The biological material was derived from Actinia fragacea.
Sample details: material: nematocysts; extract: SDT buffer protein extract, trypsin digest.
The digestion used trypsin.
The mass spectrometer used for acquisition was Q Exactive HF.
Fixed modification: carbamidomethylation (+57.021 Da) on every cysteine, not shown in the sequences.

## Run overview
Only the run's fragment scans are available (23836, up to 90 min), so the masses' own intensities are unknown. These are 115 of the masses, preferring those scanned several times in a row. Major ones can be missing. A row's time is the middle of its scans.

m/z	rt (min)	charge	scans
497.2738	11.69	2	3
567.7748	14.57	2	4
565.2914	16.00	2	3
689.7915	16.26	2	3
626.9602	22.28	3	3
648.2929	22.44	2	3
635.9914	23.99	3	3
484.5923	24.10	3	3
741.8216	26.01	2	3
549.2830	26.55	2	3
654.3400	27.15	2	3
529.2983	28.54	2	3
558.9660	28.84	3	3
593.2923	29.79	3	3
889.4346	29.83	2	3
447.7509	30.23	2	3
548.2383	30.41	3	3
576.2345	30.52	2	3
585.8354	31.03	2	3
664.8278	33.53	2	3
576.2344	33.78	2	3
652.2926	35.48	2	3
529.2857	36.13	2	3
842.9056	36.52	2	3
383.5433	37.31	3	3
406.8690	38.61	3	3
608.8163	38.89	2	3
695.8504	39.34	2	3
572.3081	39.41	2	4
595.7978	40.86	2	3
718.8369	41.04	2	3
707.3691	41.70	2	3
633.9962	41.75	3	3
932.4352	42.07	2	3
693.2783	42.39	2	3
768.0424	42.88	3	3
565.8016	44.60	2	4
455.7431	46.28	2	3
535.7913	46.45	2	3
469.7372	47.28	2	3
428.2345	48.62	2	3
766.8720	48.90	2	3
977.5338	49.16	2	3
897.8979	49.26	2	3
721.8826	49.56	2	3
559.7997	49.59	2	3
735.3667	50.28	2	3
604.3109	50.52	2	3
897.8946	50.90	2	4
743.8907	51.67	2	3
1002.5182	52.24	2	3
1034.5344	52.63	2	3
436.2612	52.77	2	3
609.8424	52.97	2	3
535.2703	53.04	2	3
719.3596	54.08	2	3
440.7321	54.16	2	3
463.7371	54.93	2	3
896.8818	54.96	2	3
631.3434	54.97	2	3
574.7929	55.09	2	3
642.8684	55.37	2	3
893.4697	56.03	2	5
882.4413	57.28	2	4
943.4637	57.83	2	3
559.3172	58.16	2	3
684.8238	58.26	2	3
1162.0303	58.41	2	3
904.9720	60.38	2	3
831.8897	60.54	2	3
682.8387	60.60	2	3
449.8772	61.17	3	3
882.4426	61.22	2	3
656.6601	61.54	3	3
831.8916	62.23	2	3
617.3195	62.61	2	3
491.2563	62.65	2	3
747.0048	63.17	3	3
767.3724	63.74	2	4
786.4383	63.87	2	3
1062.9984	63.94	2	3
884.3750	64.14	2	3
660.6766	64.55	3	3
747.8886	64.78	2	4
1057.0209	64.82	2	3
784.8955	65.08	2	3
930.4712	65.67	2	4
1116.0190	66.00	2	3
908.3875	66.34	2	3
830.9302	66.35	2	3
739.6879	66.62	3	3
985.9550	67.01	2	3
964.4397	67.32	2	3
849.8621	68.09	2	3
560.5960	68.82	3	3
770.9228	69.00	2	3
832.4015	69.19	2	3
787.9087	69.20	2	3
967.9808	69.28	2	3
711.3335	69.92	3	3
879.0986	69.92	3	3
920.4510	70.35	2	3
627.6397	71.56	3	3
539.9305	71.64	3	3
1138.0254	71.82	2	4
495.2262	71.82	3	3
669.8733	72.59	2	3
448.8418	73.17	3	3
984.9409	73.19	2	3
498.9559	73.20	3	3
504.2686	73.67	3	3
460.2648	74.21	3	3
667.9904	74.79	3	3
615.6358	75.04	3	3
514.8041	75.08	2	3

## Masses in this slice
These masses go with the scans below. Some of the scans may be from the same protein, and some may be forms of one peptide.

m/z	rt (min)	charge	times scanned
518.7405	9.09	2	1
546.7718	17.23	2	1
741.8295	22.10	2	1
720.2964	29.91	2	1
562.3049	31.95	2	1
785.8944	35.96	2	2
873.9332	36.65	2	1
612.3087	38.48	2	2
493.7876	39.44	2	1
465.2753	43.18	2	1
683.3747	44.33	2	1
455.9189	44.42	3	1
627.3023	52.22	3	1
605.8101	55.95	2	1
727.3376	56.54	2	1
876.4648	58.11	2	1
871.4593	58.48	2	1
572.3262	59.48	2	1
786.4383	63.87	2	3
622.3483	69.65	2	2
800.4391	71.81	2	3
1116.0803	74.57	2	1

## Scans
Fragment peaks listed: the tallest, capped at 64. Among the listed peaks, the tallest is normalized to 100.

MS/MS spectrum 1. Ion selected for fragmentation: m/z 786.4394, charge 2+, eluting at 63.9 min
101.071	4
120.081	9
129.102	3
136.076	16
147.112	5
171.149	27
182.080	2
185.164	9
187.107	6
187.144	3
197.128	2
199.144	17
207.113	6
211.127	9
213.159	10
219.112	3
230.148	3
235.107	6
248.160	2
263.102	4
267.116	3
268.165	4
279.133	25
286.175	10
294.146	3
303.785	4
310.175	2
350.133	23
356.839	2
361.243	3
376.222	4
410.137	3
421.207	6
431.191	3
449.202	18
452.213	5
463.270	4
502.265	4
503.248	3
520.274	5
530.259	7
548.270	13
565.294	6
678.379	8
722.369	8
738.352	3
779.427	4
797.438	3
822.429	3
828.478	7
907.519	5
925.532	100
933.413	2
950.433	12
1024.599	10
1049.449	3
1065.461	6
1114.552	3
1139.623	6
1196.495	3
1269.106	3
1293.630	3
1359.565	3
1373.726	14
Ion assignments:
ion	m/z
y1 +K	147.112
y2 +T	248.160
y3 +L	361.243
y7	828.478
y8 +P	925.532
y8^2+	463.270
y9 +V	1024.599
y10 +D	1139.623
y12 +SF	1373.726
b2 +VV	199.144
b3 +S	286.175
b5 +FD	548.270
y1-H2O	129.102
y2-H2O	230.148
y8-H2O	907.519
b3-H2O	268.165
b5-H2O	530.259
a2	171.149
a5	520.274
internal VS	187.107
internal VP	197.128
internal SF-CO	207.113
internal SF	235.107
internal FD	263.102
internal SFD	350.133
internal VSFD	449.202
internal PPQE	452.213
internal PPQEI	565.294
internal PPQEIL	678.379
imm Q	101.071
imm F	120.081
Assignment: VVSFDVPPQEILTK 0.99
Source protein: a variant or close relative of Mechanosensory protein 2-like (LOC116304173, A0A6P8IU55, Actinia tenebrosa)

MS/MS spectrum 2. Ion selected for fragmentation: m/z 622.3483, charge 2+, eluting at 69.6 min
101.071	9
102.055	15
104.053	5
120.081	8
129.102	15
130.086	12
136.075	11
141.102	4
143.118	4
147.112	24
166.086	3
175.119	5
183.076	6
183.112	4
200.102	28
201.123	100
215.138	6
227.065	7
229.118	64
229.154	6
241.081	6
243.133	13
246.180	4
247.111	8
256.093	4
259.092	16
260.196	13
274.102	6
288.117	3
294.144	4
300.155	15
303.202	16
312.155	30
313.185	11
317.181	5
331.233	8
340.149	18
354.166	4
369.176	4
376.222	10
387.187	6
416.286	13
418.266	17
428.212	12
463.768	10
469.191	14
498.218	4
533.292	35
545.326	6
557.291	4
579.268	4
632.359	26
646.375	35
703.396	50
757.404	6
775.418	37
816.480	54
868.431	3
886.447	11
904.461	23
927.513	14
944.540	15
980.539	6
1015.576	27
Ion assignments:
ion	m/z
y1 +K	147.112
y2 +V	246.180
y3 +G	303.202
y4 +I	416.286
y5 +E	545.326
y6 +S	632.359
y7 +A	703.396
y8 +L	816.480
y9 +Q	944.540
y10 +A	1015.576
b2 +DI	229.118
b3 +A	300.155
b4 +Q	428.212
y1-H2O	129.102
y1-NH3	130.086
y2-NH3	229.154
y9-NH3	927.513
y9-H2O^2+	463.768
a2	201.123
internal AQ	200.102
internal EI-CO	215.138
internal EI	243.133
internal ASE	288.117
internal IAQ	313.185
internal SEIG	387.187
imm Q	101.071
imm E	102.055
Assignment: DIAQLASEIGVK 0.99
Source protein: C-1-tetrahydrofolate synthase, cytoplasmic (LOC116289095, A0A6P8HH08, Actinia tenebrosa)

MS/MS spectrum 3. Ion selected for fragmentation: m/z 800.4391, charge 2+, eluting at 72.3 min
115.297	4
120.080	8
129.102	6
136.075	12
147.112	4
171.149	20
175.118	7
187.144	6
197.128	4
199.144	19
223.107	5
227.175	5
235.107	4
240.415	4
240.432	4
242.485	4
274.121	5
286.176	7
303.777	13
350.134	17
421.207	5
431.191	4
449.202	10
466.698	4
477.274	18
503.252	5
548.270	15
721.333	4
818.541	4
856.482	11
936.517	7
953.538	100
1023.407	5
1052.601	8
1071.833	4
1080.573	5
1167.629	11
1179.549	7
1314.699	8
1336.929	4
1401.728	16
Ion assignments:
ion	m/z
y1 +R	175.118
y7	856.482
y8 +P	953.538
y8^2+	477.274
y9 +V	1052.601
y10 +D	1167.629
y11 +F	1314.699
y12 +S	1401.728
b2 +VV	199.144
b3 +S	286.176
b5 +FD	548.270
y8-NH3	936.517
a2	171.149
internal VP	197.128
internal IL	227.175
internal SF	235.107
internal SFD	350.134
internal VSFD	449.202
imm F	120.080
Assignment: VVSFDVPPQEILTR 0.99
Source protein: Mechanosensory protein 2-like (LOC116304173, A0A6P8IU55, Actinia tenebrosa)

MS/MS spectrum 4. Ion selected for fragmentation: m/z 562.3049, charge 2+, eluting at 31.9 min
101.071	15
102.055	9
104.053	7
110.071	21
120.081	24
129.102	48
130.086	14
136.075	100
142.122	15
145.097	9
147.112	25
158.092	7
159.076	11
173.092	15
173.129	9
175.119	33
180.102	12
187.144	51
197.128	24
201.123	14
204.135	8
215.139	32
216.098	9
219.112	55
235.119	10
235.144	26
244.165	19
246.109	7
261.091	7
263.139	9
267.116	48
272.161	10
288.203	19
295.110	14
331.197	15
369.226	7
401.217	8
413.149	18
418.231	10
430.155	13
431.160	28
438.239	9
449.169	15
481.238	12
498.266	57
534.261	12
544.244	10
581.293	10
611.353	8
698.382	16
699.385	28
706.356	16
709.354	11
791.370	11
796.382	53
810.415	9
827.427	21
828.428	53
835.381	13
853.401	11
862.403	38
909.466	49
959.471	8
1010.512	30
Ion assignments:
ion	m/z
y1 +K	147.112
y2 +P	244.165
y3 +S	331.197
y4 +S	418.231
y5 +Y	581.293
y6 +Q	709.354
y7 +S	796.382
y8 +L	909.466
y9 +T	1010.512
b2 +IT	215.139
y1-H2O	129.102
y1-NH3	130.086
b2-H2O	197.128
a2	187.144
imm Q	101.071
imm Y	136.075
Assignment: ITLSQYSSPK 0.99
Source protein: Uncharacterized protein LOC116299586 isoform X1 (LOC116299586, A0A6P8I7W5, Actinia tenebrosa)

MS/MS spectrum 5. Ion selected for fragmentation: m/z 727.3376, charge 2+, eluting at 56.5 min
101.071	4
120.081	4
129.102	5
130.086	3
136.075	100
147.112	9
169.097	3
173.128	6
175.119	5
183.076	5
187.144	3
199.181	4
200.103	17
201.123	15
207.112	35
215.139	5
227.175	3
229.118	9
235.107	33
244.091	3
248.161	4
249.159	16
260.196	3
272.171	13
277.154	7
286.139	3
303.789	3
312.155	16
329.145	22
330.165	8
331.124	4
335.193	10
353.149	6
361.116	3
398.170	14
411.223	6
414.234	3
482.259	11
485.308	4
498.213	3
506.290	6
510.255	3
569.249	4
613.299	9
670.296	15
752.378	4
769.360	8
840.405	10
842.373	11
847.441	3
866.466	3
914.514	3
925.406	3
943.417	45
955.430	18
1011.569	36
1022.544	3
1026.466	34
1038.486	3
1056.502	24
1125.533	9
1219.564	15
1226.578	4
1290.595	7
Ion assignments:
ion	m/z
y1 +K	147.112
y2 +T	248.161
y3 +S	335.193
y4 +F	482.259
y5 +M	613.299
y7 +ND	842.373
y8 +T	943.417
y9 +L	1056.502
y10 +Y	1219.564
y11 +A	1290.595
b2 +YA	235.107
b3 +Y	398.170
y1-H2O	129.102
y1-NH3	130.086
y8-H2O	925.406
y9-H2O	1038.486
a2	207.112
internal LT-CO	187.144
internal LT	215.139
internal YL-CO	249.159
internal YL	277.154
internal TND	331.124
internal NDM	361.116
imm F	120.081
imm Y	136.075
Assignment: YAYLTNDMFSTK 0.99
Source protein: procollagen-proline 4-dioxygenase (LOC116299395, A0A6P8IE07, Actinia tenebrosa)
Looks chimeric with: DLTVADAVTACYR, 2+, precursor 727.85. Ions: y1 175.119, b2 229.118, b3 330.165, y3 498.213, y4 569.249, y5 670.296, y6 769.360, y7 840.405, y8 955.430, y9 1026.466, y10 1125.533, y11 1226.578

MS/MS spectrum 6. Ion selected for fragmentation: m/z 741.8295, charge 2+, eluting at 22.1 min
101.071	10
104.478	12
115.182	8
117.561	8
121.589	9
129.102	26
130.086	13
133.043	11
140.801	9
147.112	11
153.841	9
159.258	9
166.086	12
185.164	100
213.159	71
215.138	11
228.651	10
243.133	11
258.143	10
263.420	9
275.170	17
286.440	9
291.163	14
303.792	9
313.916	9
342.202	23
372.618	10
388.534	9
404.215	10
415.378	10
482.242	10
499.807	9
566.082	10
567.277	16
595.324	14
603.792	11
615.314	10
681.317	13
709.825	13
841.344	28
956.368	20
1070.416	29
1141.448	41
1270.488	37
Ion assignments:
ion	m/z
y1 +K	147.112
y2 +Q	275.170
y3 +E	404.215
y4 +Y	567.277
y5 +N	681.317
y6 +C	841.344
y7 +D	956.368
y8 +N	1070.416
y9 +A	1141.448
y10 +E	1270.488
b2 +VL	213.159
b3 +E	342.202
y1-H2O	129.102
y1-NH3	130.086
y2-NH3	258.143
a2	185.164
internal LE-CO	215.138
internal LE	243.133
imm Q	101.071
imm C(cam)	133.043
Assignment: VLEANDCNYEQK 0.99
Source protein: MAP/microtubule affinity-regulating kinase 3 (LOC116299598, A0A6P8I7X4, Actinia tenebrosa)

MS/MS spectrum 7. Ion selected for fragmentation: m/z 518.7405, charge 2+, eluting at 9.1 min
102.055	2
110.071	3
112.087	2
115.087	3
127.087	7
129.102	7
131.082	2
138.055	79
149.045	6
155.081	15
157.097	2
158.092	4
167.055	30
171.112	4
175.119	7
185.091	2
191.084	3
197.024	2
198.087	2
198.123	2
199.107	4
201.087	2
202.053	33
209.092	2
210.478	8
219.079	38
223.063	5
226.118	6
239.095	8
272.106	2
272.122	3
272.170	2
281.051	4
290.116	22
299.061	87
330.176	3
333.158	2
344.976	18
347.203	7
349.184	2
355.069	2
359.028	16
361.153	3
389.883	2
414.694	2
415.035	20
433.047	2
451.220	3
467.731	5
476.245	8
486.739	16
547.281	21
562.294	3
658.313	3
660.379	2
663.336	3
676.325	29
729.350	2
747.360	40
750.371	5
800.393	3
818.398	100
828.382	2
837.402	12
Ion assignments:
ion	m/z
y1 +R	175.119
y3 +AT	347.203
y4 +E	476.245
y5 +A	547.281
y6 +E	676.325
y7 +A	747.360
y8 +A	818.398
b2 +AM(ox)	219.079
b3 +A	290.116
b4 +A	361.153
y1-NH3	158.092
y3-NH3	330.176
y6-H2O	658.313
y7-H2O	729.350
y8-H2O	800.393
b2-CH4SO	155.081
b3-CH4SO	226.118
b3-H2O	272.106
a2	191.084
a4	333.158
precursor-CH4SO^2+	486.739
internal AAE	272.122
imm E	102.055
imm R-NH3	112.087
Assignment: AM(ox)AAEAEATR 0.99
Source protein: Mechanosensory protein 2-like (LOC116304173, A0A6P8IU55, Actinia tenebrosa)

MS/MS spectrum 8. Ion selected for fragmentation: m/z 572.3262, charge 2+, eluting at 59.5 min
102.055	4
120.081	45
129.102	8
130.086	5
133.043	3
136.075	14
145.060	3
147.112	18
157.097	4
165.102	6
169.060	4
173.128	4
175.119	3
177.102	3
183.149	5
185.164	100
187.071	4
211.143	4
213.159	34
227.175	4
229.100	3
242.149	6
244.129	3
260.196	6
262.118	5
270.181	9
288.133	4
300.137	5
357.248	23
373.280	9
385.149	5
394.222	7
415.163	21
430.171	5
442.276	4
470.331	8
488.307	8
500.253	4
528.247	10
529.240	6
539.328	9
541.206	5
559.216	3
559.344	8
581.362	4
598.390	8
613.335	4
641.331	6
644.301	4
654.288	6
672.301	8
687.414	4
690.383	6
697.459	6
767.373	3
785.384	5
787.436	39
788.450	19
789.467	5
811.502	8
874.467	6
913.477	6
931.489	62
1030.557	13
Ion assignments:
ion	m/z
y1 +K	147.112
y2 +L	260.196
y3 +L	373.280
y4 +D	488.307
y5 +A	559.344
y6 +M	690.383
y7 +P	787.436
y7^2+	394.222
y8 +S	874.467
y9 +G	931.489
y10 +V	1030.557
b2 +IV	213.159
b3 +G	270.181
y1-H2O	129.102
y1-NH3	130.086
y9-H2O	913.477
a2	185.164
internal GS	145.060
internal VG	157.097
internal AD	187.071
internal LL	227.175
internal PM	229.100
internal VGS	244.129
internal PMA	300.137
internal PMAD	415.163
internal PMADL	528.247
internal PMADLL	641.331
Assignment: IVGSPMADLLK 0.99
Source protein: C-1-tetrahydrofolate synthase, cytoplasmic (LOC116289095, A0A6P8HH08, Actinia tenebrosa)

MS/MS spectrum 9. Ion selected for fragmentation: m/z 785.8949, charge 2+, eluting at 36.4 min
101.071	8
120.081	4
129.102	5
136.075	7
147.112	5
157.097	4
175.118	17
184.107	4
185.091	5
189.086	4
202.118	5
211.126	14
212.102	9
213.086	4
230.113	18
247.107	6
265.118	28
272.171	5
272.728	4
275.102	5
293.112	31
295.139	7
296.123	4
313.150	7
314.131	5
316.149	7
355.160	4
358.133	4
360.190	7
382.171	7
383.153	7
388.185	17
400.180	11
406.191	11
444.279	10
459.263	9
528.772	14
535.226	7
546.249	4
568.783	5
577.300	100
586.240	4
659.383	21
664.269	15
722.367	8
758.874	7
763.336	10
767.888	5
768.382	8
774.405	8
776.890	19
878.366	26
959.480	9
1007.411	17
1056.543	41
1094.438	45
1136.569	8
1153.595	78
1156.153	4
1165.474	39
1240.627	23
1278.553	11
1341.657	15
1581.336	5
Ion assignments:
ion	m/z
y1 +R	175.118
y4 +GNL	459.263
y6 +SI	659.383
y7 +D	774.405
y9 +NA	959.480
y10 +P	1056.543
y10^2+	528.772
y11 +P	1153.595
y11^2+	577.300
y12 +S	1240.627
y13 +T	1341.657
b2 +QT	230.113
y11-NH3	1136.569
y11-NH3^2+	568.783
b2-H2O	212.102
b2-NH3	213.086
b3-H2O	313.150
b3-NH3	314.131
b4-H2O	400.180
a1	101.071
a2	202.118
precursor-H2O^2+	776.890
internal SP-CO	157.097
internal SP	185.091
internal TS	189.086
internal DSI	316.149
Assignment: QTTSPPNADSIGNLR 0.99
Source protein: LOW QUALITY PROTEIN: unconventional myosin-X-like (LOC116299209, A0A6P8ICV7, Actinia tenebrosa)
Looks chimeric with: EYLASEDVEEACR, 2+, precursor 785.84. Ions: b2 293.112, y4 535.226, y5 664.269, y6 763.336, y7 878.366, y8 1007.411, y9 1094.438, y10 1165.474, y11 1278.553

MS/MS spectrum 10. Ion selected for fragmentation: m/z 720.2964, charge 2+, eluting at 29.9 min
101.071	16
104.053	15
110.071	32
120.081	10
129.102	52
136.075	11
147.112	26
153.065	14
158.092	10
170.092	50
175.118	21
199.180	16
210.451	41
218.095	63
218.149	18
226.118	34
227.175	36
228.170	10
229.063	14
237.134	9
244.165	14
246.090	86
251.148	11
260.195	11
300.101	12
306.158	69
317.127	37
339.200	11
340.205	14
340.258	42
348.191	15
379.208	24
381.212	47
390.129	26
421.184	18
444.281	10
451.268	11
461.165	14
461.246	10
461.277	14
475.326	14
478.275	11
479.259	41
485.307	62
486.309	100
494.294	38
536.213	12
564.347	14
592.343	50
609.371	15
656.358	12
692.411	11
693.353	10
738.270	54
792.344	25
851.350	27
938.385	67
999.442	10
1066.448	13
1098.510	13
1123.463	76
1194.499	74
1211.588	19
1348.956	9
Ion assignments:
ion	m/z
y1 +R	175.118
y2 +M	306.158
y3 +D	421.184
y4 +D	536.213
y6 +SD	738.270
y7 +L	851.350
y8 +S	938.385
y9 +Q	1066.448
y10 +G	1123.463
y11 +A	1194.499
b2 +NM	246.090
b3 +A	317.127
y1-NH3	158.092
b2-NH3	229.063
b3-NH3	300.101
a2	218.095
imm Q	101.071
imm M	104.053
Assignment: NMAGQSLSDDDMR 0.99
Source protein: Uncharacterized protein LOC116295428 (LOC116295428, A0A6P8HUV9, Actinia tenebrosa)

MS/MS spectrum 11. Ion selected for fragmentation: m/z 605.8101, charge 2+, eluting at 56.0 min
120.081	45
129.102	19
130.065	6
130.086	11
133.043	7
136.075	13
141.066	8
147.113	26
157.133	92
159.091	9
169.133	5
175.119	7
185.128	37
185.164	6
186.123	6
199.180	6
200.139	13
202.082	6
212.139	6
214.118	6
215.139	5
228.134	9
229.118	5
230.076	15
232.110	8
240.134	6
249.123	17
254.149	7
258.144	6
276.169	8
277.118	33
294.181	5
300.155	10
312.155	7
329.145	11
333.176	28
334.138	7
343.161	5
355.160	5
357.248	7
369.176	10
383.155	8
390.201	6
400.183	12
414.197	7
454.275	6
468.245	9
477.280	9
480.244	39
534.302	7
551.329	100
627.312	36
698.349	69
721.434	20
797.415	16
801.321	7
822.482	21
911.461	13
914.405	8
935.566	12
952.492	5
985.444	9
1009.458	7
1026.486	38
Ion assignments:
ion	m/z
y1 +K	147.113
y3 +GE	333.176
y4 +F	480.244
y5 +F	627.312
y6 +A	698.349
y7 +V	797.415
y8 +N	911.461
y9 +D	1026.486
b2 +AL	185.128
b3 +D	300.155
b4 +N	414.197
y1-H2O	129.102
y1-NH3	130.086
y2-H2O	258.144
y9-NH3	1009.458
a2	157.133
internal NV-CO	186.123
internal DN-CO	202.082
internal NV	214.118
internal LD	229.118
internal DN	230.076
internal DNV	329.145
internal FGE	334.138
internal LDN	343.161
internal DNVA	400.183
imm F	120.081
Assignment: ALDNVAFFGEK 0.99
Source protein: procollagen-proline 4-dioxygenase (LOC116299395, A0A6P8IE07, Actinia tenebrosa)

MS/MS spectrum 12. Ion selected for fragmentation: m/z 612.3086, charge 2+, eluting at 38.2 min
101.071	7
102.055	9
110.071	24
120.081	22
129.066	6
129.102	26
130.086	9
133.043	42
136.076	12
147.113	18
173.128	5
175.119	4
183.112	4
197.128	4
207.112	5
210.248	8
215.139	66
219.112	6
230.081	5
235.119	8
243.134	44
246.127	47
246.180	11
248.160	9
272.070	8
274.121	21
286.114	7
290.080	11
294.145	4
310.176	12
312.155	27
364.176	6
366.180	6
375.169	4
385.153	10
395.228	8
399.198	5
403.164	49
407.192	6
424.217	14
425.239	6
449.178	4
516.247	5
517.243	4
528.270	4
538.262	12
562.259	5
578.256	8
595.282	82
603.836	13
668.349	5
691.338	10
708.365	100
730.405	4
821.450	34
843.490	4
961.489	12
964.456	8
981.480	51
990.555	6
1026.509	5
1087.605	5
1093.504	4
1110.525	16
Ion assignments:
ion	m/z
y1 +K	147.113
y2 +Y	310.176
y3 +N	424.217
y4 +N	538.262
y5 +G	595.282
y6 +L	708.365
y7 +I	821.450
y8 +C	981.480
y9 +E	1110.525
b2 +IE	243.134
b3 +C	403.164
b4 +I	516.247
y1-H2O	129.102
y1-NH3	130.086
y3-NH3	407.192
y5-NH3	578.256
y6-NH3	691.338
y8-NH3	964.456
y9-NH3	1093.504
b3-H2O	385.153
a2	215.139
a3	375.169
internal CI-CO	246.127
internal EC-H2O	272.070
internal CI	274.121
internal GNN	286.114
internal EC	290.080
internal LGNN	399.198
internal GNNY	449.178
imm E	102.055
imm C(cam)	133.043
imm Y	136.076
Assignment: IECILGNNYK 0.99
Source protein: SH3 domain-binding glutamic acid-rich-like protein 3 (LOC116303172, A0A6P8IQ09, Actinia tenebrosa)

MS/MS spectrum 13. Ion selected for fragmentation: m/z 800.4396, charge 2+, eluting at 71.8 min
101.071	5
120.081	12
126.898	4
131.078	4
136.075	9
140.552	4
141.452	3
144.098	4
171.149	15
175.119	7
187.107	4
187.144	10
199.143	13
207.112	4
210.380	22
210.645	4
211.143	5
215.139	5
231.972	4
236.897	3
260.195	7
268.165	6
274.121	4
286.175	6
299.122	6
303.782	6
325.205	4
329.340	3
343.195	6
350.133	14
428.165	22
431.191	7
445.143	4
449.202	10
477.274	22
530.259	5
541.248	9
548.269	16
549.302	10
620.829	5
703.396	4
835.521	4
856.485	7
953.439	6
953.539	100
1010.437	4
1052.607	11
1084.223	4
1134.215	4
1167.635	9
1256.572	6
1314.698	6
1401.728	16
Same precursor as scan 3. Recurring here: that scan's y1, y7, y8, y8^2+, y9, y10, y11 and y12.
Ion assignments:
ion	m/z
y1 +R	175.119
y7	856.485
y8 +P	953.539
y8^2+	477.274
y9 +V	1052.607
y10 +D	1167.635
y11 +F	1314.698
y12 +S	1401.728
b2 +VV	199.143
b3 +S	286.175
b5 +FD	548.269
b3-H2O	268.165
b5-H2O	530.259
a2	171.149
internal VS	187.107
internal LT-CO	187.144
internal LT	215.139
internal SFD	350.133
internal VSFD	449.202
imm Q	101.071
imm F	120.081
Assignment: VVSFDVPPQEILTR 0.99
Source protein: Mechanosensory protein 2-like (LOC116304173, A0A6P8IU55, Actinia tenebrosa)

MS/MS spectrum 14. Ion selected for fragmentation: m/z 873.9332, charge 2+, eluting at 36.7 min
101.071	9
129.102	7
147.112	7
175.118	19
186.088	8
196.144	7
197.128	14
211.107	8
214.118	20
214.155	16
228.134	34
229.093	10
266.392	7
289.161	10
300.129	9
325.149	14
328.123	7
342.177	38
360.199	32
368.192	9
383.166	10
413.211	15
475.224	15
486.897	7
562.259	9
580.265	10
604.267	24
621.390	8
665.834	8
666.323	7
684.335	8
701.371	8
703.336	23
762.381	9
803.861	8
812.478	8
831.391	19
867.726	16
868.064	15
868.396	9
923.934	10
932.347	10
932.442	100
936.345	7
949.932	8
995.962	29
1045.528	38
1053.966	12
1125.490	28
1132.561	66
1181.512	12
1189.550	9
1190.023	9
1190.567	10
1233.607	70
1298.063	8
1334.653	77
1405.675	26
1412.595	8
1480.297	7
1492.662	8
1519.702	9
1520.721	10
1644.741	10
Ion assignments:
ion	m/z
y1 +R	175.118
y2 +N	289.161
y3 +A	360.199
y4 +D	475.224
y5 +E	604.267
y6 +V	703.336
y7 +Q	831.391
y8 +T	932.442
y9 +I	1045.528
y10 +S	1132.561
y11 +T	1233.607
y12 +T	1334.653
b2 +IN	228.134
b3 +N	342.177
b4 +A	413.211
b2-NH3	211.107
b3-NH3	325.149
b7-H2O	684.335
internal NA	186.088
internal NN	229.093
internal NNA	300.129
imm Q	101.071
Assignment: INNATTSITQVEDANR 0.99
Source protein: a variant or close relative of Mechanosensory protein 2-like (LOC116304173, A0A6P8IU55, Actinia tenebrosa)

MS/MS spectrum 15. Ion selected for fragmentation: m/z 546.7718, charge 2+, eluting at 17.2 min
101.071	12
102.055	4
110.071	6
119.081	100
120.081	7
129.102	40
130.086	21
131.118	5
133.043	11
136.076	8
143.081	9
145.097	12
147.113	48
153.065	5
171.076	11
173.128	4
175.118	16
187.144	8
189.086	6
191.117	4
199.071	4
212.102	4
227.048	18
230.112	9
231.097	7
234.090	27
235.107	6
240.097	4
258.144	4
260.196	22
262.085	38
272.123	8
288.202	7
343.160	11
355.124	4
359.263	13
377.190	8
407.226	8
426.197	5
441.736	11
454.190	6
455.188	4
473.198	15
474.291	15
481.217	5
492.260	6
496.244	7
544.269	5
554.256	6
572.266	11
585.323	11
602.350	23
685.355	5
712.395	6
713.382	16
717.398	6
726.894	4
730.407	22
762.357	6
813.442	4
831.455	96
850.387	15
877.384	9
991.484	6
Ion assignments:
ion	m/z
y1 +K	147.113
y2 +L	260.196
y3 +V	359.263
y4 +D	474.291
y5 +Q	602.350
y6 +Q	730.407
y7 +T	831.455
y8 +C	991.484
y8^2+	496.244
b2 +TC	262.085
y1-H2O	129.102
y1-NH3	130.086
y5-NH3	585.323
y6-H2O	712.395
y6-NH3	713.382
y7-H2O	813.442
y7-H2O^2+	407.226
a2	234.090
internal TQ-H2O	212.102
internal TQ	230.112
internal QDV	343.160
internal TQQD	473.198
imm Q	101.071
imm C(cam)	133.043
Assignment: TCTQQDVLK 0.99
Source protein: C-1-tetrahydrofolate synthase, cytoplasmic (LOC116289095, A0A6P8HH08, Actinia tenebrosa)

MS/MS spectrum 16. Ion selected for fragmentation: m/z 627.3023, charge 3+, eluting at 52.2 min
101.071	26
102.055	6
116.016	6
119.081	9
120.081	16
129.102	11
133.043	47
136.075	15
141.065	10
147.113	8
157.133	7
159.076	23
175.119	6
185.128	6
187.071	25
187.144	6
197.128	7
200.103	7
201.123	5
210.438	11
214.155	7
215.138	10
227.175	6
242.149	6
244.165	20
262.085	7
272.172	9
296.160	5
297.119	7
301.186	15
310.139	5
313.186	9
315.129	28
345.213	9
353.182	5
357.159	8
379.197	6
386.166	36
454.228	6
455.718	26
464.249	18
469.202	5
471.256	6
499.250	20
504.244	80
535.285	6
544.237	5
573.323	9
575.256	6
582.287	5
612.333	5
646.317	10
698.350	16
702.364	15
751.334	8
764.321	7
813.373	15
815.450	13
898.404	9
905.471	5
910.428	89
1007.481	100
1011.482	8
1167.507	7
Ion assignments: -
Assignment: unidentified

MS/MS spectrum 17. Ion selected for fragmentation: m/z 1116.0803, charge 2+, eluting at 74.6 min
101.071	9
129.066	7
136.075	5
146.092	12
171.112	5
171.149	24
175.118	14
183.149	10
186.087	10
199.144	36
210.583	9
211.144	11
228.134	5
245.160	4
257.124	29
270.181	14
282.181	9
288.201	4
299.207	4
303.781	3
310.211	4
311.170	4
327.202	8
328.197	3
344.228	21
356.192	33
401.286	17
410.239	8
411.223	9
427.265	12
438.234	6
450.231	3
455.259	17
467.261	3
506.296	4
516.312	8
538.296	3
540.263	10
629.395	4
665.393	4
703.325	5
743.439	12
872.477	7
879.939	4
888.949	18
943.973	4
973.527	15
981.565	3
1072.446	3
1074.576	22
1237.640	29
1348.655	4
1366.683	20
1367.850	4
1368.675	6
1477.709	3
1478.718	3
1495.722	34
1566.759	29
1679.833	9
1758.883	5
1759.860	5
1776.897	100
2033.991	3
Ion assignments:
ion	m/z
y1 +R	175.118
y2 +I	288.201
y3 +L	401.286
y4 +D	516.312
y5 +L	629.395
y6 +N	743.439
y7 +E	872.477
y8 +T	973.527
y9 +T	1074.576
y10 +Y	1237.640
y11 +E	1366.683
y12 +E	1495.722
y13 +A	1566.759
y14 +L	1679.833
y15 +P	1776.897
y15^2+	888.949
b2 +VV	199.144
b3 +A	270.181
b4 +G	327.202
b5 +Q	455.259
b7 +PL	665.393
y12-H2O	1477.709
y15-H2O	1758.883
y15-NH3	1759.860
y15-H2O^2+	879.939
y16-H2O^2+	943.973
b5-NH3	438.234
a2	171.149
a4	299.207
a5	427.265
internal AG	129.066
internal VA	171.112
internal PL-CO	183.149
internal GQ	186.087
internal PL	211.144
internal NL	228.134
internal AGQ	257.124
internal PLA	282.181
internal VAGQ	356.192
internal QPLA	410.239
internal PLAE	411.223
internal PLAEE	540.263
internal PLAEEY	703.325
imm Q	101.071
imm Y	136.075
y12-H2O 13C	1478.718
Assignment: VVAGQPLAEEYTTENLDLIR 0.99
Source protein: C-1-tetrahydrofolate synthase, cytoplasmic (LOC116289095, A0A6P8HH08, Actinia tenebrosa)

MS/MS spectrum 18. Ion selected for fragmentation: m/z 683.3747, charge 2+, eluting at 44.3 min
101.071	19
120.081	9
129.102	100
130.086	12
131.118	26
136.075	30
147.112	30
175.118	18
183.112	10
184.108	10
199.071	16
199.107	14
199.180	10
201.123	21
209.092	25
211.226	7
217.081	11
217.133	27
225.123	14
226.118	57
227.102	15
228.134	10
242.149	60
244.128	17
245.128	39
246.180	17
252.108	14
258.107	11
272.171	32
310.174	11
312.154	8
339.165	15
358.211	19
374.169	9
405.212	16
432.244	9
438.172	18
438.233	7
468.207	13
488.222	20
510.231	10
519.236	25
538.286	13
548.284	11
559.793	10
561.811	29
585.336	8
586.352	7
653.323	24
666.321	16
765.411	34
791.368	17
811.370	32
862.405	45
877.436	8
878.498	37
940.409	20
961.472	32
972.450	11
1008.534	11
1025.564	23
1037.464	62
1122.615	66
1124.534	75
Ion assignments:
ion	m/z
y1 +K	147.112
y2 +V	246.180
y4 +YE	538.286
y6 +VQ	765.411
y7 +I	878.498
y8 +F	1025.564
y9 +P	1122.615
y9^2+	561.811
b2 +DK	244.128
y1-H2O	129.102
y1-NH3	130.086
y8-NH3	1008.534
b2-H2O	226.118
b2-NH3	227.102
internal PFI	358.211
internal PFIVQ	585.336
imm Q	101.071
imm F	120.081
imm Y	136.075
Assignment: DKPFIVQYEVK 0.99
Source protein: Calnexin-like (LOC116292589, A0A6P8HHA9, Actinia tenebrosa)

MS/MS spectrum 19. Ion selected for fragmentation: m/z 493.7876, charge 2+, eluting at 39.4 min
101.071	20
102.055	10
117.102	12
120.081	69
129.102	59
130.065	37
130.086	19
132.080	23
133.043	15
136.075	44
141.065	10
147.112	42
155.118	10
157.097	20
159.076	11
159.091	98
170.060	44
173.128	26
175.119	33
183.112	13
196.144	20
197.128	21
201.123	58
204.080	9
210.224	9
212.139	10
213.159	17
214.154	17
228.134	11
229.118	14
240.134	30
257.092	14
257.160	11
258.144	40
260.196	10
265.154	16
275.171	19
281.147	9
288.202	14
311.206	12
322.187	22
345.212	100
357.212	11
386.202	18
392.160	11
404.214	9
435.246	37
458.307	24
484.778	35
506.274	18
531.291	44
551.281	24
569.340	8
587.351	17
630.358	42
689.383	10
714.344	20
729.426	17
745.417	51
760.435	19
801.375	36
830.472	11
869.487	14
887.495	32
Ion assignments:
ion	m/z
y1 +K	147.112
y3 +PT	345.212
y4 +W	531.291
y5 +V	630.358
y6 +V	729.426
y7 +T	830.472
y8 +G	887.495
b2 +VG	157.097
b3 +T	258.144
b4 +V	357.212
y1-NH3	130.086
y8-H2O	869.487
y8-H2O^2+	435.246
b3-H2O	240.134
a2	129.102
precursor-H2O^2+	484.778
internal GT-H2O	141.065
internal GT	159.076
internal TV-CO	173.128
internal TV-H2O	183.112
internal TV	201.123
imm W	159.091
Assignment: VGTVVWPTK 0.99
Source protein: procollagen-proline 4-dioxygenase (LOC116299395, A0A6P8IE07, Actinia tenebrosa)

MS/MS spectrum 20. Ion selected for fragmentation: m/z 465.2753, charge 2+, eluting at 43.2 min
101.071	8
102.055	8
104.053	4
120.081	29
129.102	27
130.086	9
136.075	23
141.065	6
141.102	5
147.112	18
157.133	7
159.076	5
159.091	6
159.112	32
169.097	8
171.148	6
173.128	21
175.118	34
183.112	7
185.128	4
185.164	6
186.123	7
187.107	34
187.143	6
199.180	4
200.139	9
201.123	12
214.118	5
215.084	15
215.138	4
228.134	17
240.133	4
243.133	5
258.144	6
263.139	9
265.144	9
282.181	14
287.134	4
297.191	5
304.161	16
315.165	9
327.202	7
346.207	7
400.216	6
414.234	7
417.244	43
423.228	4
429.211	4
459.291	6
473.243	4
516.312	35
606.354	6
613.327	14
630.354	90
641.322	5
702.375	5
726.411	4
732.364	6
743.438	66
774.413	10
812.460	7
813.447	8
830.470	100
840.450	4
Ion assignments:
ion	m/z
y1 +R	175.118
y2 +E	304.161
y3 +L	417.244
y4 +V	516.312
y5 +N	630.354
y6 +L	743.438
y7 +S	830.470
b2 +VS	187.107
b4 +LN	414.234
y2-NH3	287.134
y3-NH3	400.216
y5-NH3	613.327
y6-NH3	726.411
y7-H2O	812.460
y7-NH3	813.447
b2-H2O	169.097
b3-H2O	282.181
a2	159.112
internal SL-CO	173.128
internal SL-H2O	183.112
internal NV-CO	186.123
internal LN-CO	200.139
internal SL	201.123
internal NV	214.118
internal LE-CO	215.138
internal LN	228.134
internal LE	243.133
internal SLN	315.165
internal LNV	327.202
imm E	102.055
Assignment: VSLNVLER 0.99
Source protein: C-1-tetrahydrofolate synthase, cytoplasmic (LOC116289095, A0A6P8HH08, Actinia tenebrosa)

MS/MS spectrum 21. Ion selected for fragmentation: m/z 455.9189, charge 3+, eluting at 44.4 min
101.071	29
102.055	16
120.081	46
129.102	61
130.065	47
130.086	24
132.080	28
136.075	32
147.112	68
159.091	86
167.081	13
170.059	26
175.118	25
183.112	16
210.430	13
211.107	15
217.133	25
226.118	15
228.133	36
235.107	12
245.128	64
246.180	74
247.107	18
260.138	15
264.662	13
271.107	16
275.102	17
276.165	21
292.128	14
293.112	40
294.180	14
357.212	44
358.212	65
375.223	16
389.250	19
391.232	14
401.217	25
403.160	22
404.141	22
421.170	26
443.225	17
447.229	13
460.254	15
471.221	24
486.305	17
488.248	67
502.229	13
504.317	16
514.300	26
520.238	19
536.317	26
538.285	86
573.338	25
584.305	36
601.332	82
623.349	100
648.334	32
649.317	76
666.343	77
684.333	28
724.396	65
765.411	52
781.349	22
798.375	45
Same neutral mass as scan 18, in a different charge state and at about the same time. The peaks in common include that scan's y1, y2, y4 and y6.
Ion assignments:
ion	m/z
y1 +K	147.112
y2 +V	246.180
y3 +E	375.223
y4 +Y	538.285
y5 +Q	666.343
y6 +V	765.411
b4	488.248
b5 +I	601.332
y1-H2O	129.102
y1-NH3	130.086
y3-H2O	357.212
y5-H2O	648.334
y5-NH3	649.317
b2-H2O	226.118
b4-NH3	471.221
b5-NH3	584.305
a4	460.254
a5	573.338
internal PFI	358.212
internal QYE-H2O	403.160
internal QYE	421.170
internal KPFI	486.305
internal VQYE	520.238
imm Q	101.071
imm E	102.055
imm F	120.081
imm Y	136.075
Assignment: DKPFIVQYEVK 0.99
Source protein: Calnexin-like (LOC116292589, A0A6P8HHA9, Actinia tenebrosa)

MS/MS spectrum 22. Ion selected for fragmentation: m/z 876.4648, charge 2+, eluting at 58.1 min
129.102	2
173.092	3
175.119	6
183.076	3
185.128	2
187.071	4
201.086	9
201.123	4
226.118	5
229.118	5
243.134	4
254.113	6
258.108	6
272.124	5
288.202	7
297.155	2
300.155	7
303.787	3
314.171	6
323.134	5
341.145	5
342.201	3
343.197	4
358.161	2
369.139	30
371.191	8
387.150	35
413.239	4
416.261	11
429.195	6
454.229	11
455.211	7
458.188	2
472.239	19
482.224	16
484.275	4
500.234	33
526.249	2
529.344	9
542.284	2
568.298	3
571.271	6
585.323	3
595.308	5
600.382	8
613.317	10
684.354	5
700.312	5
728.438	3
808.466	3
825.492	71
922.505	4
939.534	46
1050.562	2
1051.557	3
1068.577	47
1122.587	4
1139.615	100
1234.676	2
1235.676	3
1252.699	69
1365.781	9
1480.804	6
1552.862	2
Ion assignments:
ion	m/z
y1 +R	175.119
y2 +L	288.202
y3 +Q	416.261
y4 +L	529.344
y5 +A	600.382
y6 +Q	728.438
y7 +P	825.492
y8 +N	939.534
y9 +E	1068.577
y10 +A	1139.615
y11 +I	1252.699
y12 +I	1365.781
y13 +D	1480.804
b2 +EA	201.086
b3 +A	272.124
b4 +D	387.150
b5 +I	500.234
b6 +I	613.317
b7 +A	684.354
y7-NH3	808.466
y8-NH3	922.505
y9-H2O	1050.562
y9-NH3	1051.557
y10-NH3	1122.587
y11-H2O	1234.676
y11-NH3	1235.676
b2-H2O	183.076
b3-H2O	254.113
b4-H2O	369.139
b5-H2O	482.224
b6-H2O	595.308
a2	173.092
a5	472.239
a6	585.323
internal IA	185.128
internal AD	187.071
internal DI-CO	201.123
internal PQ	226.118
internal DI	229.118
internal AAD	258.108
internal PQA	297.155
internal ADI	300.155
internal IAE	314.171
internal ENP-H2O	323.134
internal ENP	341.145
internal DII	342.201
internal AADI	371.191
internal ADII	413.239
Assignment: EAADIIAENPQALQLR 0.99
Source protein: Mechanosensory protein 2-like (LOC116304173, A0A6P8IU55, Actinia tenebrosa)

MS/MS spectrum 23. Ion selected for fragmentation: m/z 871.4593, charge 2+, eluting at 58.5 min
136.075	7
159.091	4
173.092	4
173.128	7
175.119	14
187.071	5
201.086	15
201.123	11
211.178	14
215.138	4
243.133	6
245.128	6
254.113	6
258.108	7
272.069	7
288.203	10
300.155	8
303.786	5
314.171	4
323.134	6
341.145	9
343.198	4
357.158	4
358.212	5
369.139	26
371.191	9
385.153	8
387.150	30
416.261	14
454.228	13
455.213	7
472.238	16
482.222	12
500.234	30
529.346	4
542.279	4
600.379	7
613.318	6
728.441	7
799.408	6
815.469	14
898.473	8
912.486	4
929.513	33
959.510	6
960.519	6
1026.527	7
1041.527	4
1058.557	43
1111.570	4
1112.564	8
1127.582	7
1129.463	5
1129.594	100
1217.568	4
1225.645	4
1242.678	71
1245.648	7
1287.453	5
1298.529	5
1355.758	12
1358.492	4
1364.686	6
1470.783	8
Ion assignments:
ion	m/z
y1 +R	175.119
y2 +L	288.203
y3 +Q	416.261
y4 +L	529.346
y5 +A	600.379
y6 +Q	728.441
y7 +S	815.469
y8 +N	929.513
y9 +E	1058.557
y10 +A	1129.594
y11 +I	1242.678
y12 +I	1355.758
y13 +D	1470.783
b2 +EA	201.086
b4 +AD	387.150
b5 +I	500.234
b6 +I	613.318
y8-NH3	912.486
y9-NH3	1041.527
y10-NH3	1112.564
y11-NH3	1225.645
b3-H2O	254.113
b4-H2O	369.139
b5-H2O	482.222
a2	173.092
a5	472.238
internal AD	187.071
internal AAD	258.108
internal ADI	300.155
internal IAE	314.171
internal AADI	371.191
Assignment: EAADIIAENSQALQLR 0.65; alternatively EAADILAENSQALQLR 0.35
Mass alone cannot separate the I and L versions.
Source protein: a variant or close relative of Mechanosensory protein 2-like (LOC116304173, A0A6P8IU55, Actinia tenebrosa)

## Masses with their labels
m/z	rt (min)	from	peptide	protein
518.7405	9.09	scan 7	AM(ox)AAEAEATR	Mechanosensory protein 2-like (A0A6P8IU55)
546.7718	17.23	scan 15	TCTQQDVLK	C-1-tetrahydrofolate synthase, cytoplasmic (A0A6P8HH08)
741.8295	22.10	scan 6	VLEANDCNYEQK	MAP/microtubule affinity-regulating kinase 3 (A0A6P8I7X4)
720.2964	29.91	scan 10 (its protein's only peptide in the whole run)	NMAGQSLSDDDMR	Uncharacterized protein LOC116295428 (A0A6P8HUV9) (rests on one peptide)
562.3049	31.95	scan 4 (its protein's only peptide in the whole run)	ITLSQYSSPK	Uncharacterized protein LOC116299586 isoform X1 (A0A6P8I7W5) (rests on one peptide)
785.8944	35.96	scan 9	QTTSPPNADSIGNLR	LOW QUALITY PROTEIN: unconventional myosin-X-like (A0A6P8ICV7)
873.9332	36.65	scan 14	INNATTSITQVEDANR	a variant or close relative of Mechanosensory protein 2-like (A0A6P8IU55)
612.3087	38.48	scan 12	IECILGNNYK	SH3 domain-binding glutamic acid-rich-like protein 3 (A0A6P8IQ09)
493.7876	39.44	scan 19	VGTVVWPTK	procollagen-proline 4-dioxygenase (A0A6P8IE07)
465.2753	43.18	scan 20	VSLNVLER	C-1-tetrahydrofolate synthase, cytoplasmic (A0A6P8HH08)
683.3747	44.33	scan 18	DKPFIVQYEVK	Calnexin-like (A0A6P8HHA9)
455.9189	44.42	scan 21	DKPFIVQYEVK	Calnexin-like (A0A6P8HHA9)
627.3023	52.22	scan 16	not assigned	-
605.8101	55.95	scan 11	ALDNVAFFGEK	procollagen-proline 4-dioxygenase (A0A6P8IE07)
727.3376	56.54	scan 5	YAYLTNDMFSTK	procollagen-proline 4-dioxygenase (A0A6P8IE07)
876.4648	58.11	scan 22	EAADIIAENPQALQLR	Mechanosensory protein 2-like (A0A6P8IU55)
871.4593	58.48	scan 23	EAADIIAENSQALQLR (I or L uncertain)	a variant or close relative of Mechanosensory protein 2-like (A0A6P8IU55)
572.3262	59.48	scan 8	IVGSPMADLLK	C-1-tetrahydrofolate synthase, cytoplasmic (A0A6P8HH08)
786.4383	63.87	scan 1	VVSFDVPPQEILTK	a variant or close relative of Mechanosensory protein 2-like (A0A6P8IU55)
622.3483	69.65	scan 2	DIAQLASEIGVK	C-1-tetrahydrofolate synthase, cytoplasmic (A0A6P8HH08)
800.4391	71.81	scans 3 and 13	VVSFDVPPQEILTR	Mechanosensory protein 2-like (A0A6P8IU55)
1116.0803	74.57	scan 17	VVAGQPLAEEYTTENLDLIR	C-1-tetrahydrofolate synthase, cytoplasmic (A0A6P8HH08)

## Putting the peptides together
- Scans 1, 3, 7, 13, 14, 22 and 23: 6 peptides of Mechanosensory protein 2-like (LOC116304173, A0A6P8IU55, Actinia tenebrosa) or of its close relatives.
- Scans 2, 8, 15, 17 and 20: 5 peptides of C-1-tetrahydrofolate synthase, cytoplasmic (LOC116289095, A0A6P8HH08, Actinia tenebrosa). These scans cover residues 76-84, 177-187, 331-342, 356-363 and 714-733 of its 936 residues.
- Scans 5, 11 and 19: 3 peptides of procollagen-proline 4-dioxygenase (LOC116299395, A0A6P8IE07, Actinia tenebrosa). These scans cover residues 177-188, 246-256 and 482-490 of its 545 residues.